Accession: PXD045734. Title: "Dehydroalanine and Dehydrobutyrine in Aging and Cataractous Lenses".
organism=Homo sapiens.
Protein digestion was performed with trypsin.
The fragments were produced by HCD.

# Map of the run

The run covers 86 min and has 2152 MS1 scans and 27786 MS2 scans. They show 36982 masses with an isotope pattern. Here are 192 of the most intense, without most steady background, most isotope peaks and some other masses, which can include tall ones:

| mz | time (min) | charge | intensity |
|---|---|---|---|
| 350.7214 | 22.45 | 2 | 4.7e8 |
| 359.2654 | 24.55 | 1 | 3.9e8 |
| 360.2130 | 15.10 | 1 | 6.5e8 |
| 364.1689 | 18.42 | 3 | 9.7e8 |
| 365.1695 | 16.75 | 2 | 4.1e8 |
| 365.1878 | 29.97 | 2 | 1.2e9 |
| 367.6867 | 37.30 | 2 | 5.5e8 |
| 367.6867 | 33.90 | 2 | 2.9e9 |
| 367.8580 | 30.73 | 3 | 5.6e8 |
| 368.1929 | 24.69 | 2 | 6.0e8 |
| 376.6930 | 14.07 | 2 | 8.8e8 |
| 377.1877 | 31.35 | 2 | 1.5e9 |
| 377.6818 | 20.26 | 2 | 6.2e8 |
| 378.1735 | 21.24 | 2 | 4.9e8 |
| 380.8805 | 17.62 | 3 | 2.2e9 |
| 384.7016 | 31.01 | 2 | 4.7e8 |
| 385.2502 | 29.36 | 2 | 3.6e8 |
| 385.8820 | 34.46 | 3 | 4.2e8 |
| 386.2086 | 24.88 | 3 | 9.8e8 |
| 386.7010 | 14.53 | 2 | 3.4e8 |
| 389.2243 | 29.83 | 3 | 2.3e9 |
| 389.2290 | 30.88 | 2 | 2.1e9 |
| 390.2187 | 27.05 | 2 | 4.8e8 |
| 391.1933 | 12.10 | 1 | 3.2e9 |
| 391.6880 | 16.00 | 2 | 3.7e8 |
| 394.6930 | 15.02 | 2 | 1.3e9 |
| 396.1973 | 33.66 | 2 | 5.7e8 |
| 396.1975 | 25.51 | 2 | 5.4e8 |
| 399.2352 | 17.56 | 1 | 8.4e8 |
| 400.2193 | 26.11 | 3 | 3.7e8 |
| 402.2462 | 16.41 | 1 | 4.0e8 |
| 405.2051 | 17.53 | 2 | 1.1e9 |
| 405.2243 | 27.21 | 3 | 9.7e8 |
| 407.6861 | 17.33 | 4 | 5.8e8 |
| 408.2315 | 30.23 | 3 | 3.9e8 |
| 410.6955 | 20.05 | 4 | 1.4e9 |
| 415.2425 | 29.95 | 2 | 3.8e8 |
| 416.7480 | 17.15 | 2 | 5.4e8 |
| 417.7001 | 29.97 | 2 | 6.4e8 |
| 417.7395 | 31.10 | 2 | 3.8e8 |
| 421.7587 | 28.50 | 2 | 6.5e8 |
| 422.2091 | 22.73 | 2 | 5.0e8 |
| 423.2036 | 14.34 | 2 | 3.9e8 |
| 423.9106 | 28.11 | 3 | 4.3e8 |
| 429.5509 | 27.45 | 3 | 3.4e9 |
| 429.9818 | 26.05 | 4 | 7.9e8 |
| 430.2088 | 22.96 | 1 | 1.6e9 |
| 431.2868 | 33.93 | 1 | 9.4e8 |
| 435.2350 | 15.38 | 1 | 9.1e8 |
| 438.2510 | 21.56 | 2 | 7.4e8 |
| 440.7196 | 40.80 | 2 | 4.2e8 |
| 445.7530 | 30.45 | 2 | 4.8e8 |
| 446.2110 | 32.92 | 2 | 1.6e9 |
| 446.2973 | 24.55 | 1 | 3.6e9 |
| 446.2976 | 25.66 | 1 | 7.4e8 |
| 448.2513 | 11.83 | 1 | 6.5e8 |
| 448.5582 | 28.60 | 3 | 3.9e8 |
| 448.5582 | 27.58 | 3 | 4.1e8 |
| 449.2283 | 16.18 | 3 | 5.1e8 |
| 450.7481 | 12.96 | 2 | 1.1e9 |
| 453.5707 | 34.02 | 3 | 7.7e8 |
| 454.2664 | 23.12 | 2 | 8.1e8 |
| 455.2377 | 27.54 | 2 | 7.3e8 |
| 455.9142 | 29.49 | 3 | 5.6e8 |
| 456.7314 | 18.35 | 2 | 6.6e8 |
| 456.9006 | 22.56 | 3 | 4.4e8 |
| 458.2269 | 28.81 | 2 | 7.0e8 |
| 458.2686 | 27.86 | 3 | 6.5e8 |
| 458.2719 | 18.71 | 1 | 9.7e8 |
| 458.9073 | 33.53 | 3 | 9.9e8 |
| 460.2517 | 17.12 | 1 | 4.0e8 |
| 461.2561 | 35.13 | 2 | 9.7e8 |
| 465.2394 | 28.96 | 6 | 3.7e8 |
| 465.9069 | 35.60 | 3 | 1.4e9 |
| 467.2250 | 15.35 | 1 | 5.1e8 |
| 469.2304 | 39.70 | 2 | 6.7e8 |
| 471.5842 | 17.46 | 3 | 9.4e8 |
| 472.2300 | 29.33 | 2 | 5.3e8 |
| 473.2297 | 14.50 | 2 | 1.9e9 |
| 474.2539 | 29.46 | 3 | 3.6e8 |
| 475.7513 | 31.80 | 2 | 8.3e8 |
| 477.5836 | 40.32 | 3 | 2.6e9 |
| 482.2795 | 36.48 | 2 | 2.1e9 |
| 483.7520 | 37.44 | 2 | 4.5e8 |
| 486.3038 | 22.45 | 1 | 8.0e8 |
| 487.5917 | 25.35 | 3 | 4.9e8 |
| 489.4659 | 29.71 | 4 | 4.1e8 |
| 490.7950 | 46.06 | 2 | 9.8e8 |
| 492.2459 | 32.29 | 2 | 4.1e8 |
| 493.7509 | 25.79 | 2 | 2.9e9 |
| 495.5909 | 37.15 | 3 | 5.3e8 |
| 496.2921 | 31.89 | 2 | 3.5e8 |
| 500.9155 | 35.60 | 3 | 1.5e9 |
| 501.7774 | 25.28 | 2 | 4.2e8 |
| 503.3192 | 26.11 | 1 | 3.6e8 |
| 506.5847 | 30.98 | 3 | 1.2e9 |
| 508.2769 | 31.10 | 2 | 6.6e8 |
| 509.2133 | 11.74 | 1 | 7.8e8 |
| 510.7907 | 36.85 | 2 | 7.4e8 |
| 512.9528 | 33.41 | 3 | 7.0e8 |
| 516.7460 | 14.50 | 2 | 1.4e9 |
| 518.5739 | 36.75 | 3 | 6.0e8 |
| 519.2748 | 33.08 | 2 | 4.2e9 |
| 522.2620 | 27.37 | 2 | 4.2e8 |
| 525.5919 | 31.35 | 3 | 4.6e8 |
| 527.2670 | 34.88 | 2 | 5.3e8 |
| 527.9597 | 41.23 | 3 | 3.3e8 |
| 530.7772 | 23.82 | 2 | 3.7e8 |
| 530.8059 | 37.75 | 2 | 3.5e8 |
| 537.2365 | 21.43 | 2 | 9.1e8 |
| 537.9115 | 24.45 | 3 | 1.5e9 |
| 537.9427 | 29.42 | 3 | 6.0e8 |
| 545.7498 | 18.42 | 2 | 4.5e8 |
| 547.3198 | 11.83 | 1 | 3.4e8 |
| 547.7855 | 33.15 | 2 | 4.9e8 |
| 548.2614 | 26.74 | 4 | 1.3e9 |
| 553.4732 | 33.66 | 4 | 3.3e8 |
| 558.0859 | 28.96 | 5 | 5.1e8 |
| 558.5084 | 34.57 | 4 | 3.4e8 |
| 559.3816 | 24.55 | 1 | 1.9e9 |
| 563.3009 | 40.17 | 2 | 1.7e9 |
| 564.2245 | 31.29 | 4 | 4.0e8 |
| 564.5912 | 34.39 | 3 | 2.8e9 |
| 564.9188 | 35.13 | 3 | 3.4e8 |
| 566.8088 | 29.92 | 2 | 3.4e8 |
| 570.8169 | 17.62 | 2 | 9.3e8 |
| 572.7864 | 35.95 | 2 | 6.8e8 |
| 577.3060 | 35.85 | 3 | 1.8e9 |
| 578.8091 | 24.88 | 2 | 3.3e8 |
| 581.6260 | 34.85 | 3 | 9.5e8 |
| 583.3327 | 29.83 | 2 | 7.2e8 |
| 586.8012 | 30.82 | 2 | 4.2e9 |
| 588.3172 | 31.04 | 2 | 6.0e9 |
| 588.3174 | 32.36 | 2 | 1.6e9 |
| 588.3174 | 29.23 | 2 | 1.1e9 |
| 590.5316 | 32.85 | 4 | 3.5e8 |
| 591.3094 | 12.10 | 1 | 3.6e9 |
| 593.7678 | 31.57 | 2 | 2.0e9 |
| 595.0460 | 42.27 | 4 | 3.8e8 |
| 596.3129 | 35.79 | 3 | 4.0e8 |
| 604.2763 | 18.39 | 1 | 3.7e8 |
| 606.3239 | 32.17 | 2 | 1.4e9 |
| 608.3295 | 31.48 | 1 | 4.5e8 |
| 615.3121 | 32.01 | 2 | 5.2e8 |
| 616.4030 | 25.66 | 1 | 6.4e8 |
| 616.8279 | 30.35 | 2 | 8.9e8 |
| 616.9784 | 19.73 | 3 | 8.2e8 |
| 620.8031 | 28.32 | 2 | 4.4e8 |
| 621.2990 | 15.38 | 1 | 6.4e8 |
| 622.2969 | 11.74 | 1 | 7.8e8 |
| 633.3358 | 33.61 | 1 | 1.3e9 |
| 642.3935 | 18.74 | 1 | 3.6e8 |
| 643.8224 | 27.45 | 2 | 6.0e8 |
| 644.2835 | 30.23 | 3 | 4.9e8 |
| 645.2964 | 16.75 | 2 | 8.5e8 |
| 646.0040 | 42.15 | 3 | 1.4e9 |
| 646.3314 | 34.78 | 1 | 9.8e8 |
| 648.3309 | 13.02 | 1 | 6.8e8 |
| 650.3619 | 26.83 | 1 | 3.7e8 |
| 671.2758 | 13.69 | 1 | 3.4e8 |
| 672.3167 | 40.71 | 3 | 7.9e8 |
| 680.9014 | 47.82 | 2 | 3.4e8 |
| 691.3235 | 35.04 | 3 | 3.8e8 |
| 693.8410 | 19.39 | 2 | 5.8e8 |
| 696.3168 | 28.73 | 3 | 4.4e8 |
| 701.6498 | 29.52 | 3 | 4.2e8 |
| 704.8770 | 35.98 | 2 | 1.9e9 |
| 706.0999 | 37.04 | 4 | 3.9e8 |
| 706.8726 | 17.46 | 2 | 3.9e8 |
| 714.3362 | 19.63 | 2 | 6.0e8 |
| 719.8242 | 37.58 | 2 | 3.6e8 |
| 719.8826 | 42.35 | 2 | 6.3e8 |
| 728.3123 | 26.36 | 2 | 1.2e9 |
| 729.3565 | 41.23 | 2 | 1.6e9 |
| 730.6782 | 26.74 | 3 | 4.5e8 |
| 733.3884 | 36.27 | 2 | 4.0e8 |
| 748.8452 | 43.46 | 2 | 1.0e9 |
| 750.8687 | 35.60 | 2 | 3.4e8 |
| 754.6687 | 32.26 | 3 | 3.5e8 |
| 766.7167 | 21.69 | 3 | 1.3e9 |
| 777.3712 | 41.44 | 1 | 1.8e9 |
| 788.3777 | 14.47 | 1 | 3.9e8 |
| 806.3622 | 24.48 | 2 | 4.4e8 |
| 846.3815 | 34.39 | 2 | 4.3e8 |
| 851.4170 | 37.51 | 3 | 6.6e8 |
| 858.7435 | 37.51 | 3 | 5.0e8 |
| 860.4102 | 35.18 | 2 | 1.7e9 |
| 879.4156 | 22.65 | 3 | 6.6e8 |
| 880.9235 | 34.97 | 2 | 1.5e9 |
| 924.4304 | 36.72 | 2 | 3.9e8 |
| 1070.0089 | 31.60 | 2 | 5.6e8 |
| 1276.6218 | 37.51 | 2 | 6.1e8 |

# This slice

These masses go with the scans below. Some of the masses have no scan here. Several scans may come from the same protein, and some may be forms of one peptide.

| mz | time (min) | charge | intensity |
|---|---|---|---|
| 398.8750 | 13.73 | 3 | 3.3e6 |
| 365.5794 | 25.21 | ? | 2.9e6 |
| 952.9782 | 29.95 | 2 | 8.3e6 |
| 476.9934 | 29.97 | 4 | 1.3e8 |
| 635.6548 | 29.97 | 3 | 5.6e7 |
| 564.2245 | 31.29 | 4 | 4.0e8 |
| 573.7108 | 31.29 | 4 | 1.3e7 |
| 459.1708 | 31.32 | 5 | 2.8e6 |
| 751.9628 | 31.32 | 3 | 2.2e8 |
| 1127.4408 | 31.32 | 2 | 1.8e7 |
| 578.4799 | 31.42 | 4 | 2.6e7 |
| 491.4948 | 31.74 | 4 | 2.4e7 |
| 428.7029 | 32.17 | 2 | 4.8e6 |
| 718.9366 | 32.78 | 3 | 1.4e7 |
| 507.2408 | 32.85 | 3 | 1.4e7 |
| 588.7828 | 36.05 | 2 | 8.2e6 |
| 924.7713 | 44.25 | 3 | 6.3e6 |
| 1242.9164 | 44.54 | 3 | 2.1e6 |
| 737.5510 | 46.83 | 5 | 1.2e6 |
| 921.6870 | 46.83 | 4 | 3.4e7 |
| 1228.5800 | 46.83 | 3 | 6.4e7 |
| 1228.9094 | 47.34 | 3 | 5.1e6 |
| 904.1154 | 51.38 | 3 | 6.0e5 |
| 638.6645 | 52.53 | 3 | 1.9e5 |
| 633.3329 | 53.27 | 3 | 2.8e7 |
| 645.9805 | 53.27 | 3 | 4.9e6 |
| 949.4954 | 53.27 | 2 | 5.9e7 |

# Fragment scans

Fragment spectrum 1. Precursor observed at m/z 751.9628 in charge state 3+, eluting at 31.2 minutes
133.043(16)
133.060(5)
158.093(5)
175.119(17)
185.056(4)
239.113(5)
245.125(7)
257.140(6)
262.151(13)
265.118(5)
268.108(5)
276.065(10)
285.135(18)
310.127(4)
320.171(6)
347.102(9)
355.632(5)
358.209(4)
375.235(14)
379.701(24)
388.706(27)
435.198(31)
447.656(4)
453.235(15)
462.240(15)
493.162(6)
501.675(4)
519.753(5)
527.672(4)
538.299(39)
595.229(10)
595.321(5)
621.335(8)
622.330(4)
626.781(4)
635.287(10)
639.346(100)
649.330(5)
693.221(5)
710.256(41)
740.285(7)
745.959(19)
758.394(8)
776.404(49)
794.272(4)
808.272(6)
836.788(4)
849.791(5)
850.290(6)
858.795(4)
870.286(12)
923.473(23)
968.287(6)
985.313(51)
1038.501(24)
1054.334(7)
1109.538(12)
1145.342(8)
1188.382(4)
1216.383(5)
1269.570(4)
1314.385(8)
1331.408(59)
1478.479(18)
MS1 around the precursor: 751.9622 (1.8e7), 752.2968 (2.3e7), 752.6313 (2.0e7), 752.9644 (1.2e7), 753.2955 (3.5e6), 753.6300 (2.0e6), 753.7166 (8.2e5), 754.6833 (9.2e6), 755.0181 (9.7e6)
Putative peptide: RYDC[+57.0215]DC[+57.0215]DC[+57.0215]ADFHTYLSR, 0.99
From: Gamma-crystallin S (CRYGS, P22914)
Assigned peaks: 133.043: C(cam) immonium | 158.093: y1-NH3 | 175.119: y1 | 239.113: int(HT) | 245.125: y2-NH3 | 257.140: int(FH-CO) | 262.151: y2 | 265.118: int(TY) | 276.065: int(DC[+57.0215]) | 285.135: int(FH) | 320.171: b2 | 347.102: int(DC[+57.0215]A) | 355.632: b5++ | 358.209: y3-NH3 | 375.235: y3 | 379.701: y6-H2O++ | 388.706: y6++ | 435.198: b3 | 453.235: y7-H2O++ | 462.240: y7++ | 493.162: b7++ | 519.753: y8++ | 538.299: y4 | 595.229: b4 | 621.335: y5-H2O | 635.287: y10++ | 639.346: y5 | 710.256: b5 | 745.959: precursor-H2O+++ | 758.394: y6-H2O | 776.404: y6 | 808.272: b12++ | 849.791: b13-H2O++ | 850.290: b13-NH3++ | 858.795: b13++ | 870.286: b6 | 923.473: y7 | 968.287: b7-NH3 | 985.313: b7 | 1038.501: y8 | 1109.538: y9 | 1145.342: b8 | 1188.382: a9 | 1216.383: b9 | 1269.570: y10 | 1314.385: b10-NH3 | 1331.408: b10 | 1478.479: b11

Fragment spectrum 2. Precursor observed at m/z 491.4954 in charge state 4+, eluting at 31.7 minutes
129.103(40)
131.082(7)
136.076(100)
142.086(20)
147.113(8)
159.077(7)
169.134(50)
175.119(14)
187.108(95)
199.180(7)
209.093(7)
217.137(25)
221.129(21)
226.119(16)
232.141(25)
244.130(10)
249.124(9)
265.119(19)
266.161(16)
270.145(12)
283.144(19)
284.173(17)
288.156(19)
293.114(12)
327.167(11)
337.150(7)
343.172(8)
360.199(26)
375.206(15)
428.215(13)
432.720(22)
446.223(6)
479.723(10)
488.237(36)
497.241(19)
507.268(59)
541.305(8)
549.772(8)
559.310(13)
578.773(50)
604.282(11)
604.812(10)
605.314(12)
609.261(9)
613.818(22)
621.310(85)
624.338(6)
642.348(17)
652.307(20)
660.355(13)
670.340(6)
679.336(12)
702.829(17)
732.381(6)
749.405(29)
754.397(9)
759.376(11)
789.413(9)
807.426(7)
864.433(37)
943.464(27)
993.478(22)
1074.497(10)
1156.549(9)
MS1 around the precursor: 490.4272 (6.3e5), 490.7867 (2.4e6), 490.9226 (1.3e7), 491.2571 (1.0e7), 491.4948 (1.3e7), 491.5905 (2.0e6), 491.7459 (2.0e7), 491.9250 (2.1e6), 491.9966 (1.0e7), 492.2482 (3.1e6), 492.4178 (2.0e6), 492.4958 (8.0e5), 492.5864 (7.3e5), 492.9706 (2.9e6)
Putative peptide: TGTK[+58.0055]ITFYEDKNFQGR, 0.70
From: Gamma-crystallin S (CRYGS, P22914), if the peptide is right
Assigned peaks: 131.082: a2 | 136.076: Y immonium | 159.077: b2 | 175.119: y1 | 221.129: int(TF-CO) | 232.141: y2 | 244.130: int(DK) | 249.124: int(TF) | 265.119: int(YE-CO) | 270.145: int(TK[+58.0055]-H2O) | 288.156: int(TK[+58.0055]) | 293.114: int(YE) | 343.172: y3-NH3 | 360.199: y3 | 375.206: y6++ | 428.215: b4-H2O | 432.720: y7++ | 446.223: b4 | 488.237: y8-H2O++ | 497.241: y8++ | 507.268: y4 | 559.310: b5 | 578.773: y9++ | 604.282: y5-NH3 | 621.310: y5 | 642.348: b6-H2O | 652.307: y10++ | 660.355: b6 | 702.829: y11++ | 732.381: y6-NH3 | 749.405: y6 | 759.376: y12++ | 789.413: b7-H2O | 807.426: b7 | 864.433: y7 | 993.478: y8 | 1156.549: y9

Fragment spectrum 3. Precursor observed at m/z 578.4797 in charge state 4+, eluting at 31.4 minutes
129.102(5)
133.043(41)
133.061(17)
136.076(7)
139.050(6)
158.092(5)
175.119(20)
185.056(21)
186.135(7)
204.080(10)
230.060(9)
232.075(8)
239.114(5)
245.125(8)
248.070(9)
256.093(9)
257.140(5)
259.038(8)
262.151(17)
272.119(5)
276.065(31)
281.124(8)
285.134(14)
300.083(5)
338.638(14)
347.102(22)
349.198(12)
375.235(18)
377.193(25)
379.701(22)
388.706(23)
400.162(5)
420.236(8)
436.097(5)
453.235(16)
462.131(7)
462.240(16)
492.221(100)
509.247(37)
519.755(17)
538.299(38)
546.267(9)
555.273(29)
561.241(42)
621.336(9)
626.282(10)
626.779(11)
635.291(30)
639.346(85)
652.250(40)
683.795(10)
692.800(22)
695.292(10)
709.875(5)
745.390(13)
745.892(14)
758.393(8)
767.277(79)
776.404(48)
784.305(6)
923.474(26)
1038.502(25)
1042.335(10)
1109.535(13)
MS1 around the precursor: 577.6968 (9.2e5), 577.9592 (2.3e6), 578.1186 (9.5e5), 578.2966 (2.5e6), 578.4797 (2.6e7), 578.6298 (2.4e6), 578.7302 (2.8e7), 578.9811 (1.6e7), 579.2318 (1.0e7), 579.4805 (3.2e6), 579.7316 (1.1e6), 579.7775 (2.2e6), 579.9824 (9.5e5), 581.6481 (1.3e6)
Against scan 1, the neutral mass is about 57.02 Da heavier. Recurring here: that scan's y6, y6++, y7, y7++, y8, y8++, y9 and y10++. Moved by the same mass: scan 1's b2 to 377.193, b3 to 492.221, b4 to 652.250, b5 to 767.277, b7 to 1042.335.
Putative peptide: [+57.0215]-RYDC[+57.0215]DC[+57.0215]DC[+57.0215]ADFHTYLSR, 0.70
From: Gamma-crystallin S (CRYGS, P22914), if the peptide is right
Assigned peaks: 133.043: C(cam) immonium | 136.076: Y immonium | 158.092: y1-NH3 | 175.119: y1 | 186.135: a1 | 204.080: int(C[+57.0215]A-CO) | 232.075: int(C[+57.0215]A) | 239.114: int(HT) | 245.125: y2-NH3 | 248.070: int(DC[+57.0215]-CO) | 257.140: int(FH-CO) | 262.151: y2 | 276.065: int(DC[+57.0215]) | 285.134: int(FH) | 347.102: int(DC[+57.0215]A) | 349.198: a2 | 375.235: y3 | 377.193: b2 | 379.701: y6-H2O++ | 388.706: y6++ | 400.162: int(DFH) | 436.097: int(C[+57.0215]DC[+57.0215]) | 453.235: y7-H2O++ | 462.131: int(DC[+57.0215]AD) | 462.240: y7++ | 492.221: b3 | 519.755: y8++ | 538.299: y4 | 546.267: y9-H2O++ | 555.273: y9++ | 621.336: y5-H2O | 626.282: y10-H2O++ | 626.779: y10-NH3++ | 635.291: y10++ | 639.346: y5 | 652.250: b4 | 683.795: y11-H2O++ | 692.800: y11++ | 758.393: y6-H2O | 767.277: b5 | 776.404: y6 | 923.474: y7 | 1038.502: y8 | 1042.335: b7 | 1109.535: y9

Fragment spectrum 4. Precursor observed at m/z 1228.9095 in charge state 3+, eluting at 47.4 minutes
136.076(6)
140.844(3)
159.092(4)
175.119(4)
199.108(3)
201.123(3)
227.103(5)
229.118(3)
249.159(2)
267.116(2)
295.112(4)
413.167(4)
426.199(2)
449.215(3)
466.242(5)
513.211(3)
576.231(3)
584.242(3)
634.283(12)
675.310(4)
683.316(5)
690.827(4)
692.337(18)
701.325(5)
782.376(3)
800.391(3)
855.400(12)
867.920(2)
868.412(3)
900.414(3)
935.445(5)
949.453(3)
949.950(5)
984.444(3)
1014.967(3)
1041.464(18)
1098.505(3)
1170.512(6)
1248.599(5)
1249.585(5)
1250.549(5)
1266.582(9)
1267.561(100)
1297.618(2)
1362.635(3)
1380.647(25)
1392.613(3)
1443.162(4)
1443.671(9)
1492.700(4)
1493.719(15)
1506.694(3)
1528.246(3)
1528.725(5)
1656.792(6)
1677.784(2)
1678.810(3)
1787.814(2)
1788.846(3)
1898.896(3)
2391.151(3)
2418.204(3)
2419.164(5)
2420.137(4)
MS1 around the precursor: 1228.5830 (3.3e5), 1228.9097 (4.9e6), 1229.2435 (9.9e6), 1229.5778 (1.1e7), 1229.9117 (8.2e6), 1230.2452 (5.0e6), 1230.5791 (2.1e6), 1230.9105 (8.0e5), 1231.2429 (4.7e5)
Putative peptide: VEGGTWAVYERPNFAGYMYILPQ[+0.9840]GEYPEYQR, 0.99
From: Gamma-crystallin S (CRYGS, P22914)
Assigned peaks: 136.076: Y immonium | 159.092: W immonium | 175.119: y1 | 199.108: int(PQ[+0.9840]-CO) | 201.123: a2 | 227.103: int(PQ[+0.9840]) | 229.118: b2 | 267.116: int(YM-CO) | 295.112: int(YM) | 413.167: int(PQ[+0.9840]GE) | 426.199: b5-H2O | 449.215: y3-NH3 | 466.242: y3 | 576.231: int(PQ[+0.9840]GEY) | 634.283: y10++ | 675.310: y5-NH3 | 683.316: b7-H2O | 690.827: y11++ | 692.337: y5 | 701.325: b7 | 782.376: b8-H2O | 800.391: b8 | 855.400: y6 | 867.920: b16++ | 949.453: b17++ | 949.950: b17++ 13C | 984.444: y7 | 1014.967: b18++ | 1041.464: y8 | 1170.512: y9 | 1248.599: b11 | 1249.585: b22-NH3++ | 1267.561: y10 | 1362.635: y11-H2O | 1380.647: y11 | 1443.162: y23++ | 1443.671: y23++ 13C | 1492.700: y24++ | 1493.719: y12 | 1656.792: y13 | 1677.784: b15 | 1787.814: y14

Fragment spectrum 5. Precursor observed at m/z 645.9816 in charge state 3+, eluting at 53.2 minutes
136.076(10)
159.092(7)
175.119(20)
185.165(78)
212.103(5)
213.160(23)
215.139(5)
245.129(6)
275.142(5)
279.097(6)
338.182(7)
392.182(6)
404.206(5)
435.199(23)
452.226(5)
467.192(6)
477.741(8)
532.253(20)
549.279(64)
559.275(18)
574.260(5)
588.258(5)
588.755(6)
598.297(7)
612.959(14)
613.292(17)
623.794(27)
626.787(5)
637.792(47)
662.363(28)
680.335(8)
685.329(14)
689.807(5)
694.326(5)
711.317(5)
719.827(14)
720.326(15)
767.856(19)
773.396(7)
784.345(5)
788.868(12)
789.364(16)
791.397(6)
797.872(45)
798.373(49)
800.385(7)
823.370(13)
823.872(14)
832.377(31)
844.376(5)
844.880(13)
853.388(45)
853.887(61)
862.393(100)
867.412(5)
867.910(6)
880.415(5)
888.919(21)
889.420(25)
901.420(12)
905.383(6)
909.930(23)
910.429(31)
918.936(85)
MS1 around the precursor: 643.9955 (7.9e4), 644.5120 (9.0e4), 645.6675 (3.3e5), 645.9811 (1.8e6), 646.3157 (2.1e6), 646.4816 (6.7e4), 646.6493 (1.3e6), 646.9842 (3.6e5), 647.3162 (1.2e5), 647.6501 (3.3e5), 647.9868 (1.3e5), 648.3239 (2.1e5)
Putative peptide: none found

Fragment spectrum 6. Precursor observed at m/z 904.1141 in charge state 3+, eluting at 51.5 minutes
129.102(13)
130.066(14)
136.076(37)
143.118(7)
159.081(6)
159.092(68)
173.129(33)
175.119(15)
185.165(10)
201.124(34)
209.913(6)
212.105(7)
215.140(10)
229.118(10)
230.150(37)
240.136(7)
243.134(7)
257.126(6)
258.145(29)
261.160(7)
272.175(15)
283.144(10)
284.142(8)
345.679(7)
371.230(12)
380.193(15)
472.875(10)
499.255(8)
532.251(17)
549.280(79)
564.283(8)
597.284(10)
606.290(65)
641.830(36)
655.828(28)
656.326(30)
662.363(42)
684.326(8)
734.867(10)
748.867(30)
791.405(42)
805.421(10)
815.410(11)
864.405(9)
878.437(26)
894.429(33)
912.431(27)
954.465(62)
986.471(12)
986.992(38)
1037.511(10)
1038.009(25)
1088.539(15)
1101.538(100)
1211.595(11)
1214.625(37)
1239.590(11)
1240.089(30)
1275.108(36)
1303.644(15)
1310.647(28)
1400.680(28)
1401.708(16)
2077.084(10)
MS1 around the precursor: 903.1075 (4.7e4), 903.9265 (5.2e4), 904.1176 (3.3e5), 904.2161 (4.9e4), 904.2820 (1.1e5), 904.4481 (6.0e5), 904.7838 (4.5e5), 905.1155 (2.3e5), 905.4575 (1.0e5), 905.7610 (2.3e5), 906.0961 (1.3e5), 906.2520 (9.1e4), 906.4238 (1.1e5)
Putative peptide: EIHSC[+57.0215]K[+58.0055]VLEGVWIFYELPNYR, 0.70
From: Gamma-crystallin S (CRYGS, P22914), if the peptide is right
Assigned peaks: 136.076: Y immonium | 159.092: W immonium | 175.119: y1 | 212.105: int(PN) | 215.140: a2 | 243.134: b2 | 261.160: int(IF) | 380.193: b3 | 532.251: y4-NH3 | 549.280: y4 | 597.284: b10-H2O++ | 606.290: b10++ | 655.828: b11++ | 656.326: b11++ 13C | 662.363: y5 | 748.867: b12++ | 791.405: y6 | 912.431: b7 | 954.465: y7 | 1101.538: y8 | 1214.625: y9 | 1310.647: b11

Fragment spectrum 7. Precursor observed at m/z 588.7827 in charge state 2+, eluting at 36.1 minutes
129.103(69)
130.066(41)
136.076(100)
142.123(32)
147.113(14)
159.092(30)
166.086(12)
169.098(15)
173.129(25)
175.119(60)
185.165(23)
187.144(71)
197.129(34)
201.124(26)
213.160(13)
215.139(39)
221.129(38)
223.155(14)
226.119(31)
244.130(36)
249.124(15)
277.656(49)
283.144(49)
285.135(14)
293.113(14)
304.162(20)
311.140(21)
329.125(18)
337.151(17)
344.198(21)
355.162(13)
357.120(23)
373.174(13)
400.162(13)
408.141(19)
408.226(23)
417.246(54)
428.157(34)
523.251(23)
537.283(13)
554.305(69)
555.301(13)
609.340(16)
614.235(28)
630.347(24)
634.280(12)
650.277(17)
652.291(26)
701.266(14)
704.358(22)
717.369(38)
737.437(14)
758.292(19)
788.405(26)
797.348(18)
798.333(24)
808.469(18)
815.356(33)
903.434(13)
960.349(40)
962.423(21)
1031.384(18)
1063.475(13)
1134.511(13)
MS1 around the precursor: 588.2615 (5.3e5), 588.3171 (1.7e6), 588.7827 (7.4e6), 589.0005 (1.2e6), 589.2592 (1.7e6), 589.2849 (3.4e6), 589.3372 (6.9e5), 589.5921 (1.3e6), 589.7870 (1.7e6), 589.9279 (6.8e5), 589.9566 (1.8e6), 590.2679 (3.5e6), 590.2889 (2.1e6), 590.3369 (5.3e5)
Putative peptide: ITFYEDKNF, 0.99
From: Gamma-crystallin S (CRYGS, P22914)
Assigned peaks: 136.076: Y immonium | 166.086: y1 | 187.144: a2 | 197.129: b2-H2O | 215.139: b2 | 344.198: b3-H2O | 355.162: int(EDK-H2O) | 373.174: int(EDK) | 408.141: int(YED) | 408.226: y3 | 523.251: y4 | 634.280: y5-H2O | 652.291: y5 | 797.348: y6-H2O | 798.333: y6-NH3 | 815.356: y6 | 962.423: y7 | 1063.475: y8

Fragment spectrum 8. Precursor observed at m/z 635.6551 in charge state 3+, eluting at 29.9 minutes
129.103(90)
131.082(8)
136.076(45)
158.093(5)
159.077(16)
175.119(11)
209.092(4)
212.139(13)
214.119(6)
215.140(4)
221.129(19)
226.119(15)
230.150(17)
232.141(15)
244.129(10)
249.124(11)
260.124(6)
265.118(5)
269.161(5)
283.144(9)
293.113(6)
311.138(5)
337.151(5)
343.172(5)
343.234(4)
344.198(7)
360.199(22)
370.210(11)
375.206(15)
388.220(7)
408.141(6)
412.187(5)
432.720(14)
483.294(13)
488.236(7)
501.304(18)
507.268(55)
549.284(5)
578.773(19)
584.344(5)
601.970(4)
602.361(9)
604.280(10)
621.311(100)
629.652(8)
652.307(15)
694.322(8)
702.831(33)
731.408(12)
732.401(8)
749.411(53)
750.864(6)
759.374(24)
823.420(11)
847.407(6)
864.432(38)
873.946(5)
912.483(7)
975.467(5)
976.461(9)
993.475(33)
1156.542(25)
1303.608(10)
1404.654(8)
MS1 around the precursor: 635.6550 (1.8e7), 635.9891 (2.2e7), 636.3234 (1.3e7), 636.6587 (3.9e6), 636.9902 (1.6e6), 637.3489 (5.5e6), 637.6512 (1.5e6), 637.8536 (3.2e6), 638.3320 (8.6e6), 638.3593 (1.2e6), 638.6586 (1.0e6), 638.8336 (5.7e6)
Putative peptide: TGTKITFYEDKNFQGR, 0.99
From: Gamma-crystallin S (CRYGS, P22914)
Assigned peaks: 131.082: a2 | 136.076: Y immonium | 158.093: y1-NH3 | 159.077: b2 | 175.119: y1 | 212.139: int(TK-H2O) | 215.140: int(IT) | 221.129: int(TF-CO) | 230.150: int(TK) | 232.141: y2 | 244.129: int(DK) | 249.124: int(TF) | 260.124: b3 | 265.118: int(YE-CO) | 283.144: int(FY-CO) | 293.113: int(YE) | 311.138: int(FY) | 343.172: y3-NH3 | 343.234: int(TKI) | 360.199: y3 | 370.210: b4-H2O | 388.220: b4 | 408.141: int(YED) | 412.187: int(TFY) | 432.720: y7++ | 483.294: b5-H2O | 488.236: y8-H2O++ | 501.304: b5 | 507.268: y4 | 549.284: y13+++ | 584.344: b6-H2O | 601.970: y15+++ | 604.280: y5-NH3 | 621.311: y5 | 629.652: precursor-H2O+++ | 652.307: y10++ | 694.322: y11-NH3++ | 702.831: y11++ | 731.408: b7-H2O | 750.864: y12-NH3++ | 759.374: y12++ | 823.420: y13++ | 847.407: y7-NH3 | 864.432: y7 | 873.946: y14++ | 912.483: b8 | 975.467: y8-H2O | 993.475: y8 | 1303.608: y10 | 1404.654: y11

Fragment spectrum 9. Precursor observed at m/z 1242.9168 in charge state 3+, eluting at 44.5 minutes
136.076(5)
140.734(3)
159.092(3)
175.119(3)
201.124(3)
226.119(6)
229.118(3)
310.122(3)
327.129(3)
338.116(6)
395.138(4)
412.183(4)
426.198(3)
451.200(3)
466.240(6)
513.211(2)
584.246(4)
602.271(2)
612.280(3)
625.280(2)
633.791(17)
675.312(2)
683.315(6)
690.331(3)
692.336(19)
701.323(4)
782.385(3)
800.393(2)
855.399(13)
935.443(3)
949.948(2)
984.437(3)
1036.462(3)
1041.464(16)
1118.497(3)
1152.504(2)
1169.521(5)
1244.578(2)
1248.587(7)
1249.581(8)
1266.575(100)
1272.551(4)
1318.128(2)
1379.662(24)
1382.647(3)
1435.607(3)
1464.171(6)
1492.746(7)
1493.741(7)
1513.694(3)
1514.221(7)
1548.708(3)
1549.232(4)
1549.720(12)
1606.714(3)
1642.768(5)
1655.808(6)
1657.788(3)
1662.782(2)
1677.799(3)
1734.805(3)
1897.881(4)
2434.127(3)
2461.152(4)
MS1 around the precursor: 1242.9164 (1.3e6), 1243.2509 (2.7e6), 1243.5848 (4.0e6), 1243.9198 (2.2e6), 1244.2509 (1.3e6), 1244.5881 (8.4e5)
Putative peptide: no reliable match

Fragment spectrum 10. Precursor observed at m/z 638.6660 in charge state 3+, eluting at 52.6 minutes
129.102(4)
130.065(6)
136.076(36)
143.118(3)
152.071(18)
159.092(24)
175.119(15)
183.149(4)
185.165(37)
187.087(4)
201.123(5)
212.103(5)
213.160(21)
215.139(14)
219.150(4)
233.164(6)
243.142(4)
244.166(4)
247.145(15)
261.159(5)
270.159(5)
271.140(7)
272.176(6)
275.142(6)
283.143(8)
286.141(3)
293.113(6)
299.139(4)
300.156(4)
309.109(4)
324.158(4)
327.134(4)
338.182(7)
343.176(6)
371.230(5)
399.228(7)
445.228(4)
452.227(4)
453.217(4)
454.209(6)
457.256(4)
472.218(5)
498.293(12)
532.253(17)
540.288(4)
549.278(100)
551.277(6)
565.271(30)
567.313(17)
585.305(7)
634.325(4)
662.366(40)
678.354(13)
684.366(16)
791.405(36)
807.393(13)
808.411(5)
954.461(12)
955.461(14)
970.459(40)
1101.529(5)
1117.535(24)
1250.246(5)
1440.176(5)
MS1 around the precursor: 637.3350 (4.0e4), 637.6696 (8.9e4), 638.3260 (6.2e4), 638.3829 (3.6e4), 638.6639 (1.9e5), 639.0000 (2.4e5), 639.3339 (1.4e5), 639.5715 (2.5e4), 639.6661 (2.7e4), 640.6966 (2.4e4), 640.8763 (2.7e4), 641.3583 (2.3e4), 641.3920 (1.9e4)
Putative peptide: none found

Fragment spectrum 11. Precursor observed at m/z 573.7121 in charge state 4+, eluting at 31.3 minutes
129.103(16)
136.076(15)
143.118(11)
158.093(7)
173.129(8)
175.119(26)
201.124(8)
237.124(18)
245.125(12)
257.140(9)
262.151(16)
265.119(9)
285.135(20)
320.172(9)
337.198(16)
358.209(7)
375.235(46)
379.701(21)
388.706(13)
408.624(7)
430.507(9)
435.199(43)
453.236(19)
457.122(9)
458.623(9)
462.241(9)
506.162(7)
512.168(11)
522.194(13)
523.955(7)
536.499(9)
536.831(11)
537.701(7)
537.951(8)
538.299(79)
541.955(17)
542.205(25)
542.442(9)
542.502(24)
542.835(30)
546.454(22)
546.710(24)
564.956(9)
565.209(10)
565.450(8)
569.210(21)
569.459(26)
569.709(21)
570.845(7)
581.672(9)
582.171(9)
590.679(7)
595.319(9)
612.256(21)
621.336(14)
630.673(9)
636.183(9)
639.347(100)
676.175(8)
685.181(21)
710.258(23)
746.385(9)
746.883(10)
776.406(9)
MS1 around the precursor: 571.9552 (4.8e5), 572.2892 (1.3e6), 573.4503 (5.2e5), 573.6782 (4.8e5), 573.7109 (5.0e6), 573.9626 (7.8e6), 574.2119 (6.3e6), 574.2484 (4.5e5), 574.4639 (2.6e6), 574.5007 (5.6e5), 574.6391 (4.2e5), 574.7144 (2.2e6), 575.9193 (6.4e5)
Relative to scan 1, the neutral mass is about 37.95 Da heavier. The peaks in common include scan 1's y1, y2, y3, y4, y5, y6, y6++ and y7++.
Putative peptide: RYDC[+57.0215]DC[+57.0215]DC[+57.0215]ADFHTYLSR with a calcium ion in place of two protons (+37.947 Da); the site is not settled, 0.90
From: Gamma-crystallin S (CRYGS, P22914)
Assigned peaks: 136.076: Y immonium | 158.093: y1-NH3 | 173.129: int(LS-CO) | 175.119: y1 | 201.124: int(LS) | 237.124: int(TY-CO) | 245.125: y2-NH3 | 257.140: int(FH-CO) | 262.151: y2 | 265.119: int(TY) | 285.135: int(FH) | 320.172: b2 | 358.209: y3-NH3 | 375.235: y3 | 379.701: y6-H2O++ | 388.706: y6++ | 435.199: b3 | 453.236: y7-H2O++ | 462.241: y7++ | 538.299: y4 | 569.210: precursor-H2O++++ | 569.459: precursor-NH3++++ | 569.709: precursor-NH3++++ 13C | 621.336: y5-H2O | 639.347: y5 | 676.175: b10-H2O++ | 685.181: b10++ | 710.258: b5 | 776.406: y6

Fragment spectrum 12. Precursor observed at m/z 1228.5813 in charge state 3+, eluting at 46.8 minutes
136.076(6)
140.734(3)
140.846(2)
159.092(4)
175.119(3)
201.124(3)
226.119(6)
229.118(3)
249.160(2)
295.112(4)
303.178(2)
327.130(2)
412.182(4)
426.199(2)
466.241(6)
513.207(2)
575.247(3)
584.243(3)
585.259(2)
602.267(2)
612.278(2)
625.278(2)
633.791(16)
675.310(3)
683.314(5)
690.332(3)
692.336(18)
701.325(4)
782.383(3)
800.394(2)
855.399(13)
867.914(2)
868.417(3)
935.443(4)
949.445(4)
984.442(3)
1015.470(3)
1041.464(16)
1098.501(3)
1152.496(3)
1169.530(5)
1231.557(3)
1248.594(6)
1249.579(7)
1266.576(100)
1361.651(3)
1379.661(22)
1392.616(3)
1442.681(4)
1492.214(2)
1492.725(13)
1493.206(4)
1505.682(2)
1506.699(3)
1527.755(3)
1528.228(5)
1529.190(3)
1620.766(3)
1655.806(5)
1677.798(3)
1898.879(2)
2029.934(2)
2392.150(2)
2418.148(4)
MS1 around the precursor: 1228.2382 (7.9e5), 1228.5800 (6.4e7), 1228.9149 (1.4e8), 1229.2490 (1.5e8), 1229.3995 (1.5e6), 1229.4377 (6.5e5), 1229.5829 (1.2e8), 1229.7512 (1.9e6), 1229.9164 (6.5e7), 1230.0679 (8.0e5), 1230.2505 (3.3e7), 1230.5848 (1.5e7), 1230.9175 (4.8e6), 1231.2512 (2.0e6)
Compared with scan 4, this peptide measures about 0.98 Da lighter. Recurring here: scan 4's b16++, b17++, y1, y3, y5, y6, y7 and y8. Moved by the same mass, divided by the ion's charge: scan 4's y9 to 1169.530, y10 to 1266.576, y10++ to 633.791, y11 to 1379.661, y11++ to 690.332.
Putative peptide: VEGGTWAVYERPNFAGYMYILPQGEYPEYQR, 0.99
From: Gamma-crystallin S (CRYGS, P22914)
Assigned peaks: 136.076: Y immonium | 159.092: W immonium | 175.119: y1 | 201.124: a2 | 226.119: int(PQ) | 229.118: b2 | 295.112: int(YM) | 303.178: y2 | 412.182: int(PQGE) | 426.199: b5-H2O | 466.241: y3 | 575.247: int(PQGEY) | 585.259: y9++ | 612.278: b6-H2O | 625.278: y10-NH3++ | 633.791: y10++ | 675.310: y5-NH3 | 683.314: b7-H2O | 690.332: y11++ | 692.336: y5 | 701.325: b7 | 782.383: b8-H2O | 800.394: b8 | 855.399: y6 | 867.914: b16++ | 868.417: b16++ 13C | 949.445: b17++ | 984.442: y7 | 1041.464: y8 | 1152.496: y9-NH3 | 1169.530: y9 | 1248.594: b11 | 1266.576: y10 | 1361.651: y11-H2O | 1379.661: y11 | 1442.681: y23++ | 1492.214: y24++ | 1620.766: y26++ | 1655.806: y13 | 1677.798: b15 | 2418.148: b21

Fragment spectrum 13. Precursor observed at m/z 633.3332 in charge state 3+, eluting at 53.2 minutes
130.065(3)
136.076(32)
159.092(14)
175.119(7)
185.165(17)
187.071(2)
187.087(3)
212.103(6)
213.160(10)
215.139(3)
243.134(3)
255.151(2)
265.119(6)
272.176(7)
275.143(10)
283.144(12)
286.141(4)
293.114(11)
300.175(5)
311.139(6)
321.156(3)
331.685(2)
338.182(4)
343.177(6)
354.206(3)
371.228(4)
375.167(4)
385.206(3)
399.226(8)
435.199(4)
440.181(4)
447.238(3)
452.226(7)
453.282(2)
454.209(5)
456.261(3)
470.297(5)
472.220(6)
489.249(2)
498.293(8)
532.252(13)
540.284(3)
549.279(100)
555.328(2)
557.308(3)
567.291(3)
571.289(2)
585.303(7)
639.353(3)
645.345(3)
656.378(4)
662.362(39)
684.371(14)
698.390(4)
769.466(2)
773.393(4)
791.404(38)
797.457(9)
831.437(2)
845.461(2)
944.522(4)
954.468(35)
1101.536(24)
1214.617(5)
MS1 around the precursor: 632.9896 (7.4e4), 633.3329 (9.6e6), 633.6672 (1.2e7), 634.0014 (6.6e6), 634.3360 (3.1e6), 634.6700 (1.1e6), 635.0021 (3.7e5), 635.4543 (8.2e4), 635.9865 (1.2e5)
Putative peptide: VLEGVWIFYELPNYR, 0.99
From: Gamma-crystallin S (CRYGS, P22914)
Assigned peaks: 136.076: Y immonium | 159.092: W immonium | 175.119: y1 | 185.165: a2 | 187.071: int(EG) | 212.103: int(PN) | 213.160: b2 | 215.139: int(LE-CO) | 243.134: int(LE) | 265.119: int(YE-CO) | 275.143: y4++ | 283.144: int(FY-CO) | 286.141: int(EGV) | 293.114: int(YE) | 311.139: int(FY) | 321.156: y2-NH3 | 331.685: y5++ | 338.182: y2 | 343.177: int(GVW) | 371.228: a4 | 375.167: int(PNY) | 399.226: b4 | 435.199: y3-NH3 | 440.181: int(FYE) | 447.238: int(WIF) | 452.226: y3 | 456.261: int(GVWI) | 470.297: a5 | 472.220: int(EGVW) | 498.293: b5 | 532.252: y4-NH3 | 549.279: y4 | 656.378: a6 | 662.362: y5 | 684.371: b6 | 769.466: a7 | 773.393: y6-H2O | 791.404: y6 | 797.457: b7 | 944.522: b8 | 954.468: y7 | 1101.536: y8 | 1214.617: y9

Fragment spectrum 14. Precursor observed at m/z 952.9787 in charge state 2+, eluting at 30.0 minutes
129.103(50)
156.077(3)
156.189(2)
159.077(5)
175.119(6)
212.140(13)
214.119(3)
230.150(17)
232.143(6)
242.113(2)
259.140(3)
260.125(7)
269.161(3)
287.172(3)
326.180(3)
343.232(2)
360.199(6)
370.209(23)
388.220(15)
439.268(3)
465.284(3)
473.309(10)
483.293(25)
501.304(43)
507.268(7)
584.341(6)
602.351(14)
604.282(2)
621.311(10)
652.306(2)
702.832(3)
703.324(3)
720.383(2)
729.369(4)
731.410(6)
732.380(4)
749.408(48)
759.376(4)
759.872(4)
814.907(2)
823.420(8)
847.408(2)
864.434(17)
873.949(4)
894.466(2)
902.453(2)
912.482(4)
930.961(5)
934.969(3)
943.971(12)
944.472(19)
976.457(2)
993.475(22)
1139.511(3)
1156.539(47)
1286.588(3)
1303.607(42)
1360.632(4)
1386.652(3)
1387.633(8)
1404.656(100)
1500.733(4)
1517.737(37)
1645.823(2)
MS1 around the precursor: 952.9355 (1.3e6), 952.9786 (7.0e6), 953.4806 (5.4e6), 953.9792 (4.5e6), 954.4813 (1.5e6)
The same neutral mass as scan 8, in a different charge state and at about the same time. Shared peaks include that scan's y8, y10, y10++, y11, y11++, y12++, y13++ and y14++.
Putative peptide: TGTKITFYEDKNFQGR, 0.99
From: Gamma-crystallin S (CRYGS, P22914)
Assigned peaks: 159.077: b2 | 175.119: y1 | 212.140: int(TK-H2O) | 230.150: int(TK) | 232.143: y2 | 242.113: b3-H2O | 260.125: b3 | 269.161: int(GTK-H2O) | 287.172: int(GTK) | 343.232: int(TKI) | 360.199: y3 | 370.209: b4-H2O | 388.220: b4 | 473.309: a5 | 483.293: b5-H2O | 501.304: b5 | 507.268: y4 | 584.341: b6-H2O | 602.351: b6 | 604.282: y5-NH3 | 621.311: y5 | 652.306: y10++ | 702.832: y11++ | 731.410: b7-H2O | 759.376: y12++ | 759.872: y12++ 13C | 814.907: y13-NH3++ | 823.420: y13++ | 847.408: y7-NH3 | 864.434: y7 | 873.949: y14++ | 894.466: b8-H2O | 902.453: y15++ | 912.482: b8 | 943.971: precursor-H2O++ | 944.472: precursor-NH3++ | 976.457: y8-NH3 | 993.475: y8 | 1286.588: y10-NH3 | 1303.607: y10 | 1386.652: y11-H2O | 1387.633: y11-NH3 | 1404.656: y11 | 1517.737: y12 | 1645.823: y13

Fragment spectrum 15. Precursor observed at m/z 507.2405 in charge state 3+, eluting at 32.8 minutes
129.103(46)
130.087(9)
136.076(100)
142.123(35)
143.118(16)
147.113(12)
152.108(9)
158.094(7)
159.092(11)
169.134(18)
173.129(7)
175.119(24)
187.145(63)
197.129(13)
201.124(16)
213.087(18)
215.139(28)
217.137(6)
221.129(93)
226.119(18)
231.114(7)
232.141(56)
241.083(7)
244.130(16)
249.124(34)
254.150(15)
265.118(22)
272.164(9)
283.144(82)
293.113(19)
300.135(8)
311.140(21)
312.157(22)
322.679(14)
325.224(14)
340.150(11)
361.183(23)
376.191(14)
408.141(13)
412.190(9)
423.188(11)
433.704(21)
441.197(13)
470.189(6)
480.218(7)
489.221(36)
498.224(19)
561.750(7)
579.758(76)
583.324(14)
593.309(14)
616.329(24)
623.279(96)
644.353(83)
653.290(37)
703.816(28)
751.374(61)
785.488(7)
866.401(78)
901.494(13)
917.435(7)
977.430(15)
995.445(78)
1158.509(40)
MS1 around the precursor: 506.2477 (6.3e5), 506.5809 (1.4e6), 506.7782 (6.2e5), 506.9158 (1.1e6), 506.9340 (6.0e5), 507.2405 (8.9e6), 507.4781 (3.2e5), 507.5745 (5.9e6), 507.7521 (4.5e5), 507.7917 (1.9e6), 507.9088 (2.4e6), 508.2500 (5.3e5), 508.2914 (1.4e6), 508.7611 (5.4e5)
Compared with scan 7, this peptide measures about 343.15 Da heavier. Recurring here: scan 7's b2. Moved by the same mass: scan 7's y3 to 751.374 (y6 here), y4 to 866.401 (y7 here), y5 to 995.445 (y8 here), y6 to 1158.509 (y9 here).
Putative peptide: ITFYEDKN[+0.9840]FQ[+0.9840]GR, 0.95
From: Gamma-crystallin S (CRYGS, P22914)
Assigned peaks: 136.076: Y immonium | 158.094: y1-NH3 | 175.119: y1 | 187.145: a2 | 197.129: b2-H2O | 215.139: b2 | 221.129: int(TF-CO) | 231.114: int(TF-H2O) | 232.141: y2 | 244.130: int(DK) | 249.124: int(TF) | 265.118: int(YE-CO) | 283.144: int(FY-CO) | 293.113: int(YE) | 311.140: int(FY) | 361.183: y3 | 376.191: y6++ | 408.141: int(YED) | 412.190: int(TFY) | 433.704: y7++ | 489.221: y8-H2O++ | 498.224: y8++ | 579.758: y9++ | 623.279: y5 | 653.290: y10++ | 703.816: y11++ | 751.374: y6 | 866.401: y7 | 977.430: y8-H2O | 995.445: y8 | 1158.509: y9

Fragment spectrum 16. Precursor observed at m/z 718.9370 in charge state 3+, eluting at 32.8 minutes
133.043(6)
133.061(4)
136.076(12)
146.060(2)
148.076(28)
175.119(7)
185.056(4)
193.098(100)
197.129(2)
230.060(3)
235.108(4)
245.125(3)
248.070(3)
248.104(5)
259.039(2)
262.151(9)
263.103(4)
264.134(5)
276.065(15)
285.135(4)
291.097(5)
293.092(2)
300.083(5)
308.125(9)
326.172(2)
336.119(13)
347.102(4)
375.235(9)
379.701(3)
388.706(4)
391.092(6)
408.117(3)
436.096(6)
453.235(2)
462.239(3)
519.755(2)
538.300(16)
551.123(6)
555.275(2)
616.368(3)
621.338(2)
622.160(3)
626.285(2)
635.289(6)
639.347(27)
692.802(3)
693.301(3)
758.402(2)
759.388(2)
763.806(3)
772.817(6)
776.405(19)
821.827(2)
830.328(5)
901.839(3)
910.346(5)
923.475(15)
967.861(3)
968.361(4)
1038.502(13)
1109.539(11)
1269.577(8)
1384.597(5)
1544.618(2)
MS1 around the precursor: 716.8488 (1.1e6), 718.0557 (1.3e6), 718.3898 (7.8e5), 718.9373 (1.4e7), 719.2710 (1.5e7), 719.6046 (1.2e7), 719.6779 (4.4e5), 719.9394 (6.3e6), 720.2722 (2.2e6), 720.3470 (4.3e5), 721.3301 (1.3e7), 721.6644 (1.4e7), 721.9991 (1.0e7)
Compared with scan 1, the neutral mass is about 99.08 Da lighter. Shared peaks include that scan's y6++, y7, y7++, y8, y8++, y9, y10 and y10++. Shifted by that mass: that scan's b3 to 336.119 (b2 here).
Putative peptide: [+57.0215]-YDC[+57.0215]DC[+57.0215]DC[+57.0215]ADFHTYLSR, 0.85
From: Gamma-crystallin S (CRYGS, P22914)
Assigned peaks: 133.043: C(cam) immonium | 136.076: Y immonium | 175.119: y1 | 193.098: a1 | 235.108: int(DF-CO) | 245.125: y2-NH3 | 248.070: int(DC[+57.0215]-CO) | 262.151: y2 | 263.103: int(DF) | 276.065: int(DC[+57.0215]) | 285.135: int(FH) | 308.125: a2 | 336.119: b2 | 347.102: int(DC[+57.0215]A) | 375.235: y3 | 379.701: y6-H2O++ | 388.706: y6++ | 391.092: int(DC[+57.0215]D) | 436.096: int(C[+57.0215]DC[+57.0215]) | 453.235: y7-H2O++ | 462.239: y7++ | 519.755: y8++ | 538.300: y4 | 551.123: int(DC[+57.0215]DC[+57.0215]) | 555.275: y9++ | 621.338: y5-H2O | 626.285: y10-H2O++ | 635.289: y10++ | 639.347: y5 | 692.802: y11++ | 693.301: y11++ 13C | 758.402: y6-H2O | 763.806: y12-H2O++ | 772.817: y12++ | 776.405: y6 | 830.328: y13++ | 901.839: y14-NH3++ | 910.346: y14++ | 923.475: y7 | 967.861: y15++ | 968.361: y15++ 13C | 1038.502: y8 | 1109.539: y9 | 1269.577: y10 | 1384.597: y11 | 1544.618: y12

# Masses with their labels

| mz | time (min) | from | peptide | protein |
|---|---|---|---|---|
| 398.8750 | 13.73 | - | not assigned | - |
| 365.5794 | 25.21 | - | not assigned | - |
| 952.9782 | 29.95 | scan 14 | TGTKITFYEDKNFQGR | CRYGS |
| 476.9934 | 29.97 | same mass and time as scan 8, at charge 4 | TGTKITFYEDKNFQGR | CRYGS |
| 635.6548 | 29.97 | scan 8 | TGTKITFYEDKNFQGR | CRYGS |
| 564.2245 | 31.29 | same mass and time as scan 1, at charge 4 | RYDC[+57.0215]DC[+57.0215]DC[+57.0215]ADFHTYLSR | CRYGS |
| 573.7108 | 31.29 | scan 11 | RYDC[+57.0215]DC[+57.0215]DC[+57.0215]ADFHTYLSR and a calcium ion in place of two protons (+37.947 Da), position not fixed by the fragments | CRYGS |
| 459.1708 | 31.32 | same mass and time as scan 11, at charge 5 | RYDC[+57.0215]DC[+57.0215]DC[+57.0215]ADFHTYLSR, carrying a calcium ion in place of two protons (+37.947 Da) at an undetermined site | CRYGS |
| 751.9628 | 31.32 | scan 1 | RYDC[+57.0215]DC[+57.0215]DC[+57.0215]ADFHTYLSR | CRYGS |
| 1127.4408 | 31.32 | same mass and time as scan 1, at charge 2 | RYDC[+57.0215]DC[+57.0215]DC[+57.0215]ADFHTYLSR | CRYGS |
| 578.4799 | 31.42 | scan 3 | [+57.0215]-RYDC[+57.0215]DC[+57.0215]DC[+57.0215]ADFHTYLSR (uncertain) | CRYGS, if the peptide is right |
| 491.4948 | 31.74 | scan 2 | TGTK[+58.0055]ITFYEDKNFQGR (uncertain) | CRYGS, if the peptide is right |
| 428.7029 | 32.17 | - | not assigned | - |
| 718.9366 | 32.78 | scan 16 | [+57.0215]-YDC[+57.0215]DC[+57.0215]DC[+57.0215]ADFHTYLSR | CRYGS |
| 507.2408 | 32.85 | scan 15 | ITFYEDKN[+0.9840]FQ[+0.9840]GR | CRYGS |
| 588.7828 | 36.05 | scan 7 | ITFYEDKNF | CRYGS |
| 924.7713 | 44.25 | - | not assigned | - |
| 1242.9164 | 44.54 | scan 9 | not assigned | - |
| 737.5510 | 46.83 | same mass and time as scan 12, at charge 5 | VEGGTWAVYERPNFAGYMYILPQGEYPEYQR | CRYGS |
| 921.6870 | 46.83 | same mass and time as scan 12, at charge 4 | VEGGTWAVYERPNFAGYMYILPQGEYPEYQR | CRYGS |
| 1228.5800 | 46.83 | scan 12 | VEGGTWAVYERPNFAGYMYILPQGEYPEYQR | CRYGS |
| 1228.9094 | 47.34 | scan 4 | VEGGTWAVYERPNFAGYMYILPQ[+0.9840]GEYPEYQR | CRYGS |
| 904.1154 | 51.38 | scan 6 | EIHSC[+57.0215]K[+58.0055]VLEGVWIFYELPNYR (uncertain) | CRYGS, if the peptide is right |
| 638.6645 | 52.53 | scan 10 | not assigned | - |
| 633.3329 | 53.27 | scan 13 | VLEGVWIFYELPNYR | CRYGS |
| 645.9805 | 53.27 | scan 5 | not assigned | - |
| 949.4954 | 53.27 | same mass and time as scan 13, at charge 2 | VLEGVWIFYELPNYR | CRYGS |

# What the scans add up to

- Scans 1, 4, 7, 8, 11, 12, 13, 14, 15 and 16: 7 peptides of Gamma-crystallin S (CRYGS, P22914). These scans cover residues 4-36, 42-72 and 132-146 of its 178 residues. Scans 2, 3 and 6 may belong here too.